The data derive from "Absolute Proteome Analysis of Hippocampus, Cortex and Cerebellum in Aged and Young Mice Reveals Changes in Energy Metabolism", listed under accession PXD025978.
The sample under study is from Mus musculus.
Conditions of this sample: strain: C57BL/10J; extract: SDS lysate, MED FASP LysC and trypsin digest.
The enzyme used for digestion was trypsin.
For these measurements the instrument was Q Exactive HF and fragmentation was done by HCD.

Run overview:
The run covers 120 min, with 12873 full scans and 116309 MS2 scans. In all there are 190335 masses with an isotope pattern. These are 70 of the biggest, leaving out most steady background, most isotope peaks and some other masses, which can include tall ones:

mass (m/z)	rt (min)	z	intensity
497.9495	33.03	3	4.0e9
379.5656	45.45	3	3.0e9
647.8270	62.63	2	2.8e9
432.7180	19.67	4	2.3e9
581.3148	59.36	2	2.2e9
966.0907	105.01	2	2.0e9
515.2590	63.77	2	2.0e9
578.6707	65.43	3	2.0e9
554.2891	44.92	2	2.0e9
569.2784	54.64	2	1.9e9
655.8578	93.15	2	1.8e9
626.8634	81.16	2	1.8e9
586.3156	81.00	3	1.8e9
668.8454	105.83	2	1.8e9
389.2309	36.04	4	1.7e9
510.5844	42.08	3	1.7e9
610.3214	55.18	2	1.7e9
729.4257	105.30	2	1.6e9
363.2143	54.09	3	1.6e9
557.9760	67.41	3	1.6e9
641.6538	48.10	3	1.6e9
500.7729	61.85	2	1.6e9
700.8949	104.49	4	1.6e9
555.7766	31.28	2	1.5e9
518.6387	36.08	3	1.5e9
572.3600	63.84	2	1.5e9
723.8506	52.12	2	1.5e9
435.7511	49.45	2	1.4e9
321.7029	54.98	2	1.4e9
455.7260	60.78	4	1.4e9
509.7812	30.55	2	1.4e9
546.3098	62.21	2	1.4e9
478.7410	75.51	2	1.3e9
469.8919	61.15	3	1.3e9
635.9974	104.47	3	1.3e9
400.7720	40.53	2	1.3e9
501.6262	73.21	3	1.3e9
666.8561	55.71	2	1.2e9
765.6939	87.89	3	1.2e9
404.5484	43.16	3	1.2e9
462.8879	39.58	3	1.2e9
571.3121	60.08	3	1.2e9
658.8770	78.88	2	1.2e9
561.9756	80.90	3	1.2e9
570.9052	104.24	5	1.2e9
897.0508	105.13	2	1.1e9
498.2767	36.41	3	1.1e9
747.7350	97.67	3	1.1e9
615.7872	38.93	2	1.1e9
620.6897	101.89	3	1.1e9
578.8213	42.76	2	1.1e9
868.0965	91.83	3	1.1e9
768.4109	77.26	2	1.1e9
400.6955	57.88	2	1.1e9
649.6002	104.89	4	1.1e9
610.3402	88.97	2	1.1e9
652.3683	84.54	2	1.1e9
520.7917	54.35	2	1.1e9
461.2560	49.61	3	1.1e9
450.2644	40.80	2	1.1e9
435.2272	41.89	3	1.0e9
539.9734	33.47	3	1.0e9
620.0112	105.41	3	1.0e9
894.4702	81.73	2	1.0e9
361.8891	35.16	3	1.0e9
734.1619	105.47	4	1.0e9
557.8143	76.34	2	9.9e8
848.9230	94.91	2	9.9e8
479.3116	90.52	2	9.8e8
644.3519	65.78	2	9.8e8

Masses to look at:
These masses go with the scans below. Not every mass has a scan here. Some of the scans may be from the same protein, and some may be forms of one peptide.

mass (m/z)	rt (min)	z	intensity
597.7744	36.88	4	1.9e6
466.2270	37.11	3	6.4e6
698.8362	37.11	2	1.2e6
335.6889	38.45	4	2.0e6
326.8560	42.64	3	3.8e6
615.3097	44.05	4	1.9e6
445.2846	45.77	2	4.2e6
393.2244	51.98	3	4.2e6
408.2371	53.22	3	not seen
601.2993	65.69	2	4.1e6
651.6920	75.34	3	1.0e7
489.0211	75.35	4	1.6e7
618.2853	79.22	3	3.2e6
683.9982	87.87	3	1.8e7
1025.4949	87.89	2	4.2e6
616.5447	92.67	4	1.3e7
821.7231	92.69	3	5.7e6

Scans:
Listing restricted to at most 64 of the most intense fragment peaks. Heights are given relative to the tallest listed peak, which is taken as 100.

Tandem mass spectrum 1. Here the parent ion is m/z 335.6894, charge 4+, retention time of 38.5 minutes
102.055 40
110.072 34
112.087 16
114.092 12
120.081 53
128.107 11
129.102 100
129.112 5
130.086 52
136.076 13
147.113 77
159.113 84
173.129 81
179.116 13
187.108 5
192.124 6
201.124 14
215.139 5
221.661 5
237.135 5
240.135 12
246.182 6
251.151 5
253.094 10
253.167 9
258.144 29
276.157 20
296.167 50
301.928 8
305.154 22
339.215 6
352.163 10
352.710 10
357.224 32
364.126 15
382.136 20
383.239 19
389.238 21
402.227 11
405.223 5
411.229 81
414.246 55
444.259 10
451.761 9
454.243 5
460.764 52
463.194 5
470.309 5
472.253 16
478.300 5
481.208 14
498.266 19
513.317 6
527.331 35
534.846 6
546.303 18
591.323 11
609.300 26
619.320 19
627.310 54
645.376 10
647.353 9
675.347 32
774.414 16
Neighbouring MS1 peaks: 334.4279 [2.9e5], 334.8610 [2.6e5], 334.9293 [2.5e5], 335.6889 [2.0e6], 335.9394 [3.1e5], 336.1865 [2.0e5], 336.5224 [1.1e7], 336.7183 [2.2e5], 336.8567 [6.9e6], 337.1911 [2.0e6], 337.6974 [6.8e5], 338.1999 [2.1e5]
ID: SIRLSGVEDHVK
Probability correct: 0.99
From: Solute carrier family 12 member 2 (Slc12a2, P55012)
Fragment ions: {"imm E": 102.06, "imm H": 110.07, "imm R-17": 112.09, "y1-18": 129.10, "imm R": 129.11, "y1-17": 130.09, "y1": 147.11, "a2": 173.13, "b3^2+": 179.12, "y3^2+": 192.12, "b2": 201.12, "int(LSG-18)": 240.14, "y2": 246.18, "int(LSG)": 258.14, "y5-18^2+": 305.15, "b3-18": 339.22, "int(DHV)": 352.16, "b3": 357.22, "int(EDH-18)": 364.13, "int(EDH)": 382.14, "y3": 383.24, "int(RLSG)": 414.25, "b4": 470.31, "int(VEDH)": 481.21, "y4": 498.27, "y5-18": 609.30, "y5": 627.31}

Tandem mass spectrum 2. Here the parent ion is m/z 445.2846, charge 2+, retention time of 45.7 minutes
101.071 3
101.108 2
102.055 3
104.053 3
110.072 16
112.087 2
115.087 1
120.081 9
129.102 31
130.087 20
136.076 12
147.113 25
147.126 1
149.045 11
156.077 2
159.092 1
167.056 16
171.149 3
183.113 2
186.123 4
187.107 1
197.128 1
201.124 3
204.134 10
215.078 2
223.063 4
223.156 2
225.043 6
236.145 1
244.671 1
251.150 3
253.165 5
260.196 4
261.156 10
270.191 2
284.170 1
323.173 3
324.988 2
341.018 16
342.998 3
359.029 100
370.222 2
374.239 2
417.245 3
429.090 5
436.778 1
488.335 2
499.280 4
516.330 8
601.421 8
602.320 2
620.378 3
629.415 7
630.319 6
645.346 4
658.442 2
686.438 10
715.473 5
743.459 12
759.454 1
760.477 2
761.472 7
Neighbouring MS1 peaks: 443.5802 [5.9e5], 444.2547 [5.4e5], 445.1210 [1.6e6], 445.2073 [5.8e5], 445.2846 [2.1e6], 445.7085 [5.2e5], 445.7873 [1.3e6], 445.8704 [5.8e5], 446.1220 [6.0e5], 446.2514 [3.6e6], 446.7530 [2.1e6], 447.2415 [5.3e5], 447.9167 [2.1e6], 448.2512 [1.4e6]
ID: IRVFIGGK
Probability correct: 0.99
From: Solute carrier family 12 member 2 (Slc12a2, P55012)
Fragment ions: {"imm K": 101.11, "imm R-17": 112.09, "imm F": 120.08, "y1-18": 129.10, "y1-17": 130.09, "y1": 147.11, "y2-18": 186.12, "y2-17": 187.11, "y2": 204.13, "b2-17": 253.17, "y3": 261.16, "b2": 270.19, "y4": 374.24, "a4": 488.34, "b4": 516.33, "a5": 601.42, "y6": 620.38, "b5": 629.42, "a6": 658.44, "b6": 686.44, "b7": 743.46, "y7-17": 759.45}

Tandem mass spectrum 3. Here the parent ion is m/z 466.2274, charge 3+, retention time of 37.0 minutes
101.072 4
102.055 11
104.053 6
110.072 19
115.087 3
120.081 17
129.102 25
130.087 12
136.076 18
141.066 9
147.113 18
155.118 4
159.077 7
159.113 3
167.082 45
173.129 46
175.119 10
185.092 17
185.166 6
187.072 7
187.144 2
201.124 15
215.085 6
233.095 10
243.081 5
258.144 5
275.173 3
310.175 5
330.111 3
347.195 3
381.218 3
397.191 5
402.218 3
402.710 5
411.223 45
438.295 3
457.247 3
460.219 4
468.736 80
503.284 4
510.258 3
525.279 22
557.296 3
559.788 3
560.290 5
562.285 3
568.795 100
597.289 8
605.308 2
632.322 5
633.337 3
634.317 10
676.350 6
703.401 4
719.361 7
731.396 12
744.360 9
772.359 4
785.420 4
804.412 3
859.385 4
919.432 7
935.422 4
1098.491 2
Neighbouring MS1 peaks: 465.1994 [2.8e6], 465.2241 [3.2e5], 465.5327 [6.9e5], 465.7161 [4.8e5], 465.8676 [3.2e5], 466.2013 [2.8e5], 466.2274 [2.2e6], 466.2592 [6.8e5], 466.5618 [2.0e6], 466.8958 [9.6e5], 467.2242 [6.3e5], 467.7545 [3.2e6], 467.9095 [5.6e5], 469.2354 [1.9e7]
ID: EMSIDQARYQR
Probability correct: 0.99
From: Solute carrier family 12 member 2 (Slc12a2, P55012)
Fragment ions: {"imm Q": 101.07, "a1": 102.06, "imm M": 104.05, "imm Y": 136.08, "int(SI-28)": 173.13, "y1": 175.12, "int(SI)": 201.12, "a2": 233.10, "b2-18": 243.08, "b3-18": 330.11, "y5^2+": 347.20, "y6-17^2+": 402.71, "y6^2+": 411.22, "precursor-18^3+": 460.22, "y7^2+": 468.74, "y8^2+": 525.28, "y9-18^2+": 559.79, "y9^2+": 568.80, "y10^2+": 634.32, "y5-17": 676.35, "y6-17": 804.41, "y7-17": 919.43}

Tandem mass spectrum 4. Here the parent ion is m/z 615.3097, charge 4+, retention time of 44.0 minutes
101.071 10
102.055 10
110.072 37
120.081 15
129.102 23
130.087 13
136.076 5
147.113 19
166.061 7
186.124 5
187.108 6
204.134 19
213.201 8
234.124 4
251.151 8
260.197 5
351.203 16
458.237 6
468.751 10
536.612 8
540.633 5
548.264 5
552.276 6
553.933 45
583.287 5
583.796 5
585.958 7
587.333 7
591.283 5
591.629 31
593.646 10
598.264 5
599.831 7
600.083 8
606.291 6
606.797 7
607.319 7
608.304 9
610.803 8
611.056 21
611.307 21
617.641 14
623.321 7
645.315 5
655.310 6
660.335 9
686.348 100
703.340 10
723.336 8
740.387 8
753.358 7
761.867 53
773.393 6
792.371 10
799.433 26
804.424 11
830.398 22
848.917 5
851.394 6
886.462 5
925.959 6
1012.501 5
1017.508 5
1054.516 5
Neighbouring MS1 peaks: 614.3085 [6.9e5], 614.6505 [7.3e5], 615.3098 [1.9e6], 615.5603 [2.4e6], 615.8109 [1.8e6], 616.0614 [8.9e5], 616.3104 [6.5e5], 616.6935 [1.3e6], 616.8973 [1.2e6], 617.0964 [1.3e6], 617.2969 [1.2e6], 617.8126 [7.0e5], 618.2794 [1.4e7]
ID: RDSVLDIHGSRATAQQDQEFGK
Probability correct: 0.99
From: Tankyrase 1 binding protein 1 (Tnks1bp1, B9EKJ7)
Fragment ions: {"imm Q": 101.07, "imm E": 102.06, "imm H": 110.07, "imm F": 120.08, "y1-18": 129.10, "y1-17": 130.09, "y1": 147.11, "y2-18": 186.12, "y2-17": 187.11, "y2": 204.13, "int(IH)": 251.15, "y3": 351.20, "b4": 458.24, "b8^2+": 468.75, "b15^3+": 536.61, "y15^3+": 553.93, "y5-17": 591.28, "y16^3+": 591.63, "y5": 608.30, "precursor-18^4+": 610.80, "precursor-17^4+": 611.06, "precursor-17^4+ 13C": 611.31, "b17^3+": 617.64, "b18^3+": 660.34, "b6": 686.35, "b19^3+": 703.34, "y6": 723.34, "b14^2+": 740.39, "y14-17^2+": 753.36, "y14^2+": 761.87, "b7": 799.43, "b15^2+": 804.42, "y15^2+": 830.40, "y7": 851.39, "b17^2+": 925.96, "b19^2+": 1054.52}

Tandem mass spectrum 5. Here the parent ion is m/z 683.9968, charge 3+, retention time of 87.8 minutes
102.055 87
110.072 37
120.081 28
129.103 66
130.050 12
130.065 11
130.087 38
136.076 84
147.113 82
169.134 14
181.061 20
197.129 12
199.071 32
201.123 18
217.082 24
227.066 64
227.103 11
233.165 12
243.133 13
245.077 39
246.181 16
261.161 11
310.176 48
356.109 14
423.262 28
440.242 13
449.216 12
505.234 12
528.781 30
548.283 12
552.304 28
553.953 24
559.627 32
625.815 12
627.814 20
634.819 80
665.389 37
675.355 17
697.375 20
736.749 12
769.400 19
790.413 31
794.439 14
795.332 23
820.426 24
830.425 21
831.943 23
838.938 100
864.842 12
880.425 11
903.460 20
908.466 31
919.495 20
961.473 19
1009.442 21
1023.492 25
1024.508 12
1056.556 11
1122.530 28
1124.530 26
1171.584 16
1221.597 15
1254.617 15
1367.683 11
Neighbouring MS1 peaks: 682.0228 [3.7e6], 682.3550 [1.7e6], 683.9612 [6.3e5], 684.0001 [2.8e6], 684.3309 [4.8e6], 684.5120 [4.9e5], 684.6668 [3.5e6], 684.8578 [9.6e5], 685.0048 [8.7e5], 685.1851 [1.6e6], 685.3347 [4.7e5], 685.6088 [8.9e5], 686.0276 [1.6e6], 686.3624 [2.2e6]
ID: EDEPWRITDNELELYK
Probability correct: 0.99
From: Solute carrier family 12 member 2 (Slc12a2, P55012)
Fragment ions: {"a1": 102.06, "y1-18": 129.10, "y1-17": 130.09, "imm Y": 136.08, "y1": 147.11, "a2": 217.08, "b2-18": 227.07, "int(EP)": 227.10, "int(EL)": 243.13, "b2": 245.08, "y2": 310.18, "b3-18": 356.11, "y3": 423.26, "int(PWR)": 440.24, "y4": 552.30, "y13^3+": 559.63, "y5": 665.39, "y11^2+": 697.38, "int(PWRITD)": 769.40, "y12^2+": 790.41, "y6": 794.44, "y13-17^2+": 830.43, "y13^2+": 838.94, "y14^2+": 903.46, "y7": 908.47, "y8": 1023.49}

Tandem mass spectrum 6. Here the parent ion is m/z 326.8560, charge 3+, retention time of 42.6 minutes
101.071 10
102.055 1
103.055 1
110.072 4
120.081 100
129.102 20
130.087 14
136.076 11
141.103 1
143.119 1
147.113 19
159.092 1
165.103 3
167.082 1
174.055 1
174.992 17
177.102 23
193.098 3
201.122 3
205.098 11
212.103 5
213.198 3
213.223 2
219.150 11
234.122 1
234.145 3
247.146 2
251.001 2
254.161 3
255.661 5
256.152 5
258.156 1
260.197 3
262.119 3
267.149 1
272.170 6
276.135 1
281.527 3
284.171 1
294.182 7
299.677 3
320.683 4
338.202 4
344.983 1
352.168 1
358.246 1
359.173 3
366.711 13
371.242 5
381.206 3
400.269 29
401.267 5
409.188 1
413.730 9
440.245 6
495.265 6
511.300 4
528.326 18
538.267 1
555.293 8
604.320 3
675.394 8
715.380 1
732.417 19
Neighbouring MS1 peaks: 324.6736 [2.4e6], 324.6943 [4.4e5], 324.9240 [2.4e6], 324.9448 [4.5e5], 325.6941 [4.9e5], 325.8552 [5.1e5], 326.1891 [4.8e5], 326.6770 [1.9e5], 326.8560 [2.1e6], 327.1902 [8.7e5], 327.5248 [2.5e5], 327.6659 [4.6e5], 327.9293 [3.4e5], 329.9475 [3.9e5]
ID: VFGFQPRK
Probability correct: 0.99
From: Proteasome assembly chaperone 1 (Psmg1, Q9JK23)
Fragment ions: {"imm Q": 101.07, "imm F": 120.08, "y1-18": 129.10, "y1-17": 130.09, "y1": 147.11, "int(FG-28)": 177.10, "int(FG)": 205.10, "a2": 219.15, "b2": 247.15, "int(PR)": 254.16, "y4-17^2+": 256.15, "int(FQ)": 276.14, "y5^2+": 338.20, "int(FGF)": 352.17, "y6^2+": 366.71, "y3": 400.27, "y7^2+": 440.25, "y4-17": 511.30, "y4": 528.33, "y5": 675.39, "y6-17": 715.38, "y6": 732.42}

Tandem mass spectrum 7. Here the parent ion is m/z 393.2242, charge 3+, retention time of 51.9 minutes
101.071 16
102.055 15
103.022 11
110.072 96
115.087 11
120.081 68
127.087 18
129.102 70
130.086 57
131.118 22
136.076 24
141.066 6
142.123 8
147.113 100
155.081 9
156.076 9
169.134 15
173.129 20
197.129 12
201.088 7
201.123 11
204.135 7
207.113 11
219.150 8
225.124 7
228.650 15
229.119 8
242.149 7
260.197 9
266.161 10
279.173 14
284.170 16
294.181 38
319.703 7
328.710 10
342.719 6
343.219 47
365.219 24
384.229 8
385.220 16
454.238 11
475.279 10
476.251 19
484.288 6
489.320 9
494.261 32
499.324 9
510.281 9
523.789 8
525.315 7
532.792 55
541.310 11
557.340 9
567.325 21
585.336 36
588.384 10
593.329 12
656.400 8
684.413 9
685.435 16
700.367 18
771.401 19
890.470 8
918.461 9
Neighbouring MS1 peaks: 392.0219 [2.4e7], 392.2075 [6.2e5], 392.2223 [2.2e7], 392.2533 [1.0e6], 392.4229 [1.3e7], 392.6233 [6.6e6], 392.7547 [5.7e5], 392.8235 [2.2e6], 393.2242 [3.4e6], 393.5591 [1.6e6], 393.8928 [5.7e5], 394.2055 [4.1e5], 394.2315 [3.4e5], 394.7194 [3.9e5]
ID: LDRVTVEAFK
Probability correct: 0.99
From: Proteasome assembly chaperone 1 (Psmg1, Q9JK23)
Fragment ions: {"imm E": 102.06, "imm F": 120.08, "y1-18": 129.10, "y1-17": 130.09, "y1": 147.11, "int(EA)": 201.09, "a2": 201.12, "b2": 229.12, "y2": 294.18, "y3": 365.22, "b3": 385.22, "y8^2+": 475.28, "y4-18": 476.25, "b4": 484.29, "y4": 494.26, "y9-18^2+": 523.79, "y9^2+": 532.79, "a5": 557.34, "b5-18": 567.33, "b5": 585.34, "y5": 593.33}

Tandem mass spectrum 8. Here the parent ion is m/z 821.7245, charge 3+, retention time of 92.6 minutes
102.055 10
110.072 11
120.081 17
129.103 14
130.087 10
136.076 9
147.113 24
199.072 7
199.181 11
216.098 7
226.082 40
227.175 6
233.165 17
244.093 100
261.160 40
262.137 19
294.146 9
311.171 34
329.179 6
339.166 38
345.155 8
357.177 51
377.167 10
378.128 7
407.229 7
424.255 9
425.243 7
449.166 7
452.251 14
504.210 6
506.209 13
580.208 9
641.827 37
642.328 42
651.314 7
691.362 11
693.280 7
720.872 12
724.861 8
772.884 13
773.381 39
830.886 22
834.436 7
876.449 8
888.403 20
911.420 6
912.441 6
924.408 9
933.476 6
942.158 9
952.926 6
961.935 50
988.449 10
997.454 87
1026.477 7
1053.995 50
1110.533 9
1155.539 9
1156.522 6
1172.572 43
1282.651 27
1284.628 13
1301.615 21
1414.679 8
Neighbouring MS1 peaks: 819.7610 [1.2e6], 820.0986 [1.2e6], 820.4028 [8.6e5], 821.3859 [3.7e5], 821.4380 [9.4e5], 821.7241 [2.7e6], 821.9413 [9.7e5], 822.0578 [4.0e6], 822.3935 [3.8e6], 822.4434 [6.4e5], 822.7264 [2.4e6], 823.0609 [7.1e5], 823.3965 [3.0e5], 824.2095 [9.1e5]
ID: ENIIAFDDMIEPYRLHEDDK
Probability correct: 0.99
From: Solute carrier family 12 member 2 (Slc12a2, P55012)
Fragment ions: {"a1": 102.06, "imm H": 110.07, "imm F": 120.08, "y1-18": 129.10, "y1-17": 130.09, "imm Y": 136.08, "y1": 147.11, "int(II-28)": 199.18, "a2": 216.10, "b2-18": 226.08, "int(II)": 227.18, "b2": 244.09, "y2": 262.14, "a3": 329.18, "b3-18": 339.17, "b3": 357.18, "y3": 377.17, "int(FDD)": 378.13, "int(AFDD)": 449.17, "b4-18": 452.25, "y4": 506.21, "y10^2+": 651.31, "y13^2+": 830.89, "y14^2+": 888.40, "y15-18^2+": 952.93, "y15^2+": 961.94, "y16-18^2+": 988.45, "y16^2+": 997.45, "y17^2+": 1054.00, "y18^2+": 1110.53, "y9-17": 1155.54, "y9": 1172.57, "y10": 1301.62}

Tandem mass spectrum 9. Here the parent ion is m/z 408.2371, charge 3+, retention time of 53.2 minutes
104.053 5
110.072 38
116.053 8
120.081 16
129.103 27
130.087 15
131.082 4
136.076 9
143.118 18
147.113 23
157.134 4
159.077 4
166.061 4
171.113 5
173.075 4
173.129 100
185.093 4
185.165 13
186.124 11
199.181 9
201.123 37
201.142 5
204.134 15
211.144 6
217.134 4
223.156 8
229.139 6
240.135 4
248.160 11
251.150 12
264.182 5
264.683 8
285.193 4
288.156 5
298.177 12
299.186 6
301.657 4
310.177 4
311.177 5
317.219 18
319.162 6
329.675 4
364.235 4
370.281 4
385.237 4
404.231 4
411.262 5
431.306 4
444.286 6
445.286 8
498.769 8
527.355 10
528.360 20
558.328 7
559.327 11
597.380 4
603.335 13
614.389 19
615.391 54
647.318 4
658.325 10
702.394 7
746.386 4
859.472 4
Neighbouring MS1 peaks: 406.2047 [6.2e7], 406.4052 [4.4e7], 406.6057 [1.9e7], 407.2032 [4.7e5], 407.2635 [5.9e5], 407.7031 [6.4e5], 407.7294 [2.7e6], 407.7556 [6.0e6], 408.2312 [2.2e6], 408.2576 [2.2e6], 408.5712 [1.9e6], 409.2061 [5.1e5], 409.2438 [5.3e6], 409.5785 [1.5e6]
ID: LLHLVHDFTK
Probability correct: 0.95
From: Solute carrier family 12 member 2 (Slc12a2, P55012)
Fragment ions: {"imm H": 110.07, "imm F": 120.08, "y1-18": 129.10, "y1-17": 130.09, "y1": 147.11, "a2": 199.18, "y2": 248.16, "b3": 364.24, "y8^2+": 498.77, "y5": 647.32, "y6": 746.39, "y7": 859.47}

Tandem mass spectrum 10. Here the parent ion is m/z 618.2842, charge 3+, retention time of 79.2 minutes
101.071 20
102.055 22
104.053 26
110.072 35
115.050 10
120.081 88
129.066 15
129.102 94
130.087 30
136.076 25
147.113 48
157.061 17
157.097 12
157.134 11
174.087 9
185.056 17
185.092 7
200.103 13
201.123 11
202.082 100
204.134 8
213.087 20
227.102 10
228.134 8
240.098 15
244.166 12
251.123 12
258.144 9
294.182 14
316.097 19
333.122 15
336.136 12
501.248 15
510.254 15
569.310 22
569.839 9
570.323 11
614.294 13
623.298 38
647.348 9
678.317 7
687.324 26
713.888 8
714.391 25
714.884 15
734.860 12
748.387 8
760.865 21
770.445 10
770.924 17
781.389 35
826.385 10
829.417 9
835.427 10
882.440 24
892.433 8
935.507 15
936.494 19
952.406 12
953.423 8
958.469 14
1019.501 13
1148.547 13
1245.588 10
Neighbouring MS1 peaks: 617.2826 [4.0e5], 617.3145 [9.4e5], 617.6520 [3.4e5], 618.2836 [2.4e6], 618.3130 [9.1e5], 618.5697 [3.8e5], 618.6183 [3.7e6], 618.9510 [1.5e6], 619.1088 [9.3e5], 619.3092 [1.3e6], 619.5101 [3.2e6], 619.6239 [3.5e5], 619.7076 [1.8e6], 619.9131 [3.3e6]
ID: SNMFGAPEHTPDFGAFK
Probability correct: 0.99
From: Mitochondrial protein C2orf69 homolog (Q9D9H8)
Fragment ions: {"int(GA-28)": 101.07, "imm E": 102.06, "imm M": 104.05, "imm H": 110.07, "imm F": 120.08, "int(GA)": 129.07, "y1-18": 129.10, "y1-17": 130.09, "y1": 147.11, "a2": 174.09, "b2-17": 185.06, "int(PD-28)": 185.09, "b2": 202.08, "int(PD)": 213.09, "int(PE)": 227.10, "y2": 294.18, "b3-17": 316.10, "b3": 333.12, "int(MFG)": 336.14, "y9-18^2+": 501.25, "y9^2+": 510.25, "y5": 569.31, "y11-18^2+": 614.29, "y11^2+": 623.30, "y13-18^2+": 678.32, "y13^2+": 687.32, "y14^2+": 760.87, "y7": 781.39, "y15^2+": 826.39, "y8": 882.44, "y9": 1019.50, "y10": 1148.55, "y11": 1245.59}

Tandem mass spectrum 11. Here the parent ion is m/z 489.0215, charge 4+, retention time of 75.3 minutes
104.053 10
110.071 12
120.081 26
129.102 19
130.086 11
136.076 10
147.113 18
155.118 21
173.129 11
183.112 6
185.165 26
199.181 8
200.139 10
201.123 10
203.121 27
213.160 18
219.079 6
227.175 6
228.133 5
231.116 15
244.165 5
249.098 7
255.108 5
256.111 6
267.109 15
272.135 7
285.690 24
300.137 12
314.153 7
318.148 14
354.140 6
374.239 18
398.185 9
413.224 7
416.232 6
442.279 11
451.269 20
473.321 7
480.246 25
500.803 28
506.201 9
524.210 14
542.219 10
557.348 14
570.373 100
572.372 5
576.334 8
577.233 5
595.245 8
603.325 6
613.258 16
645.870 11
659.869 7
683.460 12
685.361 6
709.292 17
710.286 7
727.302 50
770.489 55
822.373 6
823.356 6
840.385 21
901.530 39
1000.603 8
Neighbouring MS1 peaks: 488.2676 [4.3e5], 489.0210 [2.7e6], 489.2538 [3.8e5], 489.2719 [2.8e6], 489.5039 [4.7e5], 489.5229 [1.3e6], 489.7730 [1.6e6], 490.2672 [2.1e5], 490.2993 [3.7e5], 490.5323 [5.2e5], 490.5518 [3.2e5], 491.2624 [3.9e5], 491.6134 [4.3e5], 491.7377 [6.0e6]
ID: EHSSTANIIVMSLPVARK
Probability correct: 0.99
From: Solute carrier family 12 member 2 (Slc12a2, P55012)
Fragment ions: {"imm M": 104.05, "imm H": 110.07, "y1-18": 129.10, "y1-17": 130.09, "y1": 147.11, "int(SL-28)": 173.13, "int(SL-18)": 183.11, "int(IV-28)": 185.17, "int(II-28)": 199.18, "int(NI-28)": 200.14, "int(SL)": 201.12, "int(VM-28)": 203.12, "int(IV)": 213.16, "int(MS)": 219.08, "int(II)": 227.18, "int(NI)": 228.13, "int(VM)": 231.12, "b2-18": 249.10, "b2": 267.11, "y5^2+": 285.69, "int(VMS-18)": 300.14, "int(VMS)": 318.15, "b3": 354.14, "y8^2+": 451.27, "y4": 473.32, "y9^2+": 500.80, "b5-18": 524.21, "b5": 542.22, "y10^2+": 557.35, "y5": 570.37, "b6-18": 595.25, "b6": 613.26, "y6": 683.46, "b7-18": 709.29, "b7": 727.30, "y7": 770.49, "b8-18": 822.37, "b8-17": 823.36, "b8": 840.39, "y8": 901.53, "y9": 1000.60}

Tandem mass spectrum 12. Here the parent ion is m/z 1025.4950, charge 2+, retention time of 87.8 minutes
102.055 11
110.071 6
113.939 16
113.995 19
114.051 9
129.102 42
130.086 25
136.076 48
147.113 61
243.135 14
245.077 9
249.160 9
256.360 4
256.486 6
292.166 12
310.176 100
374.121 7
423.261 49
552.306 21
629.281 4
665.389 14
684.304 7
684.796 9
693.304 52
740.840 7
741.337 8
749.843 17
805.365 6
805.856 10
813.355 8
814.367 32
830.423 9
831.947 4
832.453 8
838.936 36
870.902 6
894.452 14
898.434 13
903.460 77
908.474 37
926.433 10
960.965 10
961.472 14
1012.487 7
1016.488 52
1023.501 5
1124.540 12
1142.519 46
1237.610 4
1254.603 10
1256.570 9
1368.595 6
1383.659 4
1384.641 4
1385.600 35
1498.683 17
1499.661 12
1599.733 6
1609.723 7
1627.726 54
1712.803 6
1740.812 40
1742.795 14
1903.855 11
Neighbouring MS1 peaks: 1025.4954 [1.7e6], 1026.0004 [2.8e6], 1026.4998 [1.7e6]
Same neutral mass as scan 5, in a different charge state and at about the same time. Shared peaks include scan 5's y2, y3, y4, y5, y7, y8, y13^2+ and y14^2+.
ID: EDEPWRITDNELELYK
Probability correct: 0.99
From: Solute carrier family 12 member 2 (Slc12a2, P55012)
Fragment ions: {"a1": 102.06, "y1-18": 129.10, "y1-17": 130.09, "imm Y": 136.08, "y1": 147.11, "int(EL)": 243.14, "b2": 245.08, "y2-18": 292.17, "y2": 310.18, "b3": 374.12, "y3": 423.26, "y4": 552.31, "y5": 665.39, "b11-18^2+": 684.30, "b11-17^2+": 684.80, "b11^2+": 693.30, "b12-18^2+": 740.84, "b12-17^2+": 741.34, "b12^2+": 749.84, "b13-18^2+": 805.37, "b13-17^2+": 805.86, "b6": 813.36, "b13^2+": 814.37, "y13-17^2+": 830.42, "y13^2+": 838.94, "b14^2+": 870.90, "y14-18^2+": 894.45, "y14^2+": 903.46, "y7": 908.47, "b7": 926.43, "y15^2+": 960.97, "y15^2+ 13C": 961.47, "precursor-18^2+": 1016.49, "y8": 1023.50, "y9": 1124.54, "b9": 1142.52, "b11": 1385.60, "b12": 1498.68, "a13": 1599.73, "b13-18": 1609.72, "b13": 1627.73, "b14": 1740.81, "b15": 1903.86}

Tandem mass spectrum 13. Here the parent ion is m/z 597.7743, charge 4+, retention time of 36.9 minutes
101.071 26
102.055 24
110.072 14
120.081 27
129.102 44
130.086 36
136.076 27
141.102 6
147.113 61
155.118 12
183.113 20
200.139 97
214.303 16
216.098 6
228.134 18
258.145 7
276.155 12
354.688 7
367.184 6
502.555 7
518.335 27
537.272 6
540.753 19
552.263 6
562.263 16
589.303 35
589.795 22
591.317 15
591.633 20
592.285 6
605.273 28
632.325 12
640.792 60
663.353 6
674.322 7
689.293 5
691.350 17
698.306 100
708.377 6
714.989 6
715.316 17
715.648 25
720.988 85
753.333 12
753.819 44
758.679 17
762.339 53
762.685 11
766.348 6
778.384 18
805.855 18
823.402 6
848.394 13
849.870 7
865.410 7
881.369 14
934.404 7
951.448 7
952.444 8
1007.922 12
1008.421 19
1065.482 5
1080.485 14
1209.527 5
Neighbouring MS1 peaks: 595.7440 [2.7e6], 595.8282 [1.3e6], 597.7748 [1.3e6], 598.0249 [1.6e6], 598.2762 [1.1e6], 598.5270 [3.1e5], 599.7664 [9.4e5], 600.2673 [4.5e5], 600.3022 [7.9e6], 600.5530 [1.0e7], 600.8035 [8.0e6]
ID: NLSRGYSSQDAEEQDREFEK
Probability correct: 0.99
From: Tankyrase 1 binding protein 1 (Tnks1bp1, B9EKJ7)
Fragment ions: {"imm Q": 101.07, "imm E": 102.06, "imm F": 120.08, "y1-18": 129.10, "y1-17": 130.09, "imm Y": 136.08, "y1": 147.11, "a2": 200.14, "int(SQ)": 216.10, "b2": 228.13, "y2-18": 258.15, "y2": 276.16, "y5^2+": 354.69, "y8^2+": 540.75, "y4": 552.26, "int(REFE)": 562.26, "y9^2+": 605.27, "y10^2+": 640.79, "a6": 663.35, "b6-17": 674.32, "y11-18^2+": 689.29, "b6": 691.35, "y11^2+": 698.31, "y5": 708.38, "y18^3+": 720.99, "y12-18^2+": 753.33, "y12-17^2+": 753.82, "y19^3+": 758.68, "y12^2+": 762.34, "b7": 778.38, "y13^2+": 805.86, "y6": 823.40, "b8-17": 848.39, "b8": 865.41, "y7": 951.45, "y7 13C": 952.44, "y8": 1080.49, "y9": 1209.53}

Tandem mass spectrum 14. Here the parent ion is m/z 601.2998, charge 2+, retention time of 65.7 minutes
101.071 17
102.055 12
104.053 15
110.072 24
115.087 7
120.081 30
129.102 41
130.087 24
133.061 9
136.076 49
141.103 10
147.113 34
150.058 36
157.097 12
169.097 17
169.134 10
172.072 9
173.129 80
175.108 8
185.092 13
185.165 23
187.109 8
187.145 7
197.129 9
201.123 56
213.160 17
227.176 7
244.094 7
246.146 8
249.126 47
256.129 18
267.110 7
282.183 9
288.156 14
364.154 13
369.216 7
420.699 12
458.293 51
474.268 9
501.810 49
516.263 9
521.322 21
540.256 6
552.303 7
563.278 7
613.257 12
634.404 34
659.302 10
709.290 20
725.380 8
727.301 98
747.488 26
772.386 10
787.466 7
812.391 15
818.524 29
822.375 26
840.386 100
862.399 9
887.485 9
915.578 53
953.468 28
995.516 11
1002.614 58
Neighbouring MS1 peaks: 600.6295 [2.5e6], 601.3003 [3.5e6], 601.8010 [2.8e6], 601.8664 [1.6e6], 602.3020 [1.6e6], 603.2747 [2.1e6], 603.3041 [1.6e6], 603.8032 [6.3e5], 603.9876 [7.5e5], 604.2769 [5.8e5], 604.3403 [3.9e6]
Relative to scan 11, this peptide measures about 751.47 Da lighter. Shared peaks include scan 11's b2, b6, b7 and b8. Shifted by that mass: that scan's y8 to 150.06 (y1 here), y9 to 249.13 (y2 here).
ID: EHSSTANIIVM
Probability correct: 0.99
From: Solute carrier family 12 member 2 (Slc12a2, P55012)
Fragment ions: {"a1": 102.06, "imm M": 104.05, "imm H": 110.07, "y1": 150.06, "y2": 249.13, "b2": 267.11, "b7^2+": 364.15, "b8^2+": 420.70, "b6": 613.26, "b7-18": 709.29, "b7": 727.30, "a8": 812.39, "b8-18": 822.38, "b8": 840.39, "b9": 953.47}

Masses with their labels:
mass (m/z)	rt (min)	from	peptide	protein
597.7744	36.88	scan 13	NLSRGYSSQDAEEQDREFEK	Tnks1bp1
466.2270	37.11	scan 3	EMSIDQARYQR	Slc12a2
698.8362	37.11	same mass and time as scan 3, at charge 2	EMSIDQARYQR	Slc12a2
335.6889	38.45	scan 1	SIRLSGVEDHVK	Slc12a2
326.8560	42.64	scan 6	VFGFQPRK	Psmg1
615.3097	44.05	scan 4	RDSVLDIHGSRATAQQDQEFGK	Tnks1bp1
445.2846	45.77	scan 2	IRVFIGGK	Slc12a2
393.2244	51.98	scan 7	LDRVTVEAFK	Psmg1
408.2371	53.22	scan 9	LLHLVHDFTK	Slc12a2
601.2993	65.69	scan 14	EHSSTANIIVM	Slc12a2
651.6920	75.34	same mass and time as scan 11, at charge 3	EHSSTANIIVMSLPVARK	Slc12a2
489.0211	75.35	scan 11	EHSSTANIIVMSLPVARK	Slc12a2
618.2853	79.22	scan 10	SNMFGAPEHTPDFGAFK	Mitochondrial protein C2orf69 homolog (Q9D9H8)
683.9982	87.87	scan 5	EDEPWRITDNELELYK	Slc12a2
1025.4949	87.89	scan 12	EDEPWRITDNELELYK	Slc12a2
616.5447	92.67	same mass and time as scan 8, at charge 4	ENIIAFDDMIEPYRLHEDDK	Slc12a2
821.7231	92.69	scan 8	ENIIAFDDMIEPYRLHEDDK	Slc12a2

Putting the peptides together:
- Scans 1, 2, 3, 5, 8, 9, 11, 12 and 14: 8 peptides of Solute carrier family 12 member 2 (Slc12a2, P55012). These scans cover residues 767-778, 797-806, 827-837, 1047-1054, 1092-1111, 1121-1136 and 1151-1168 of its 1205 residues.
- Scans 4 and 13: 2 peptides of Tankyrase 1 binding protein 1 (Tnks1bp1, B9EKJ7). These scans cover residues 905-946 of its 1720 residues.
- Scans 6 and 7: 2 peptides of Proteasome assembly chaperone 1 (Psmg1, Q9JK23). These scans cover residues 154-161 and 243-252 of its 289 residues.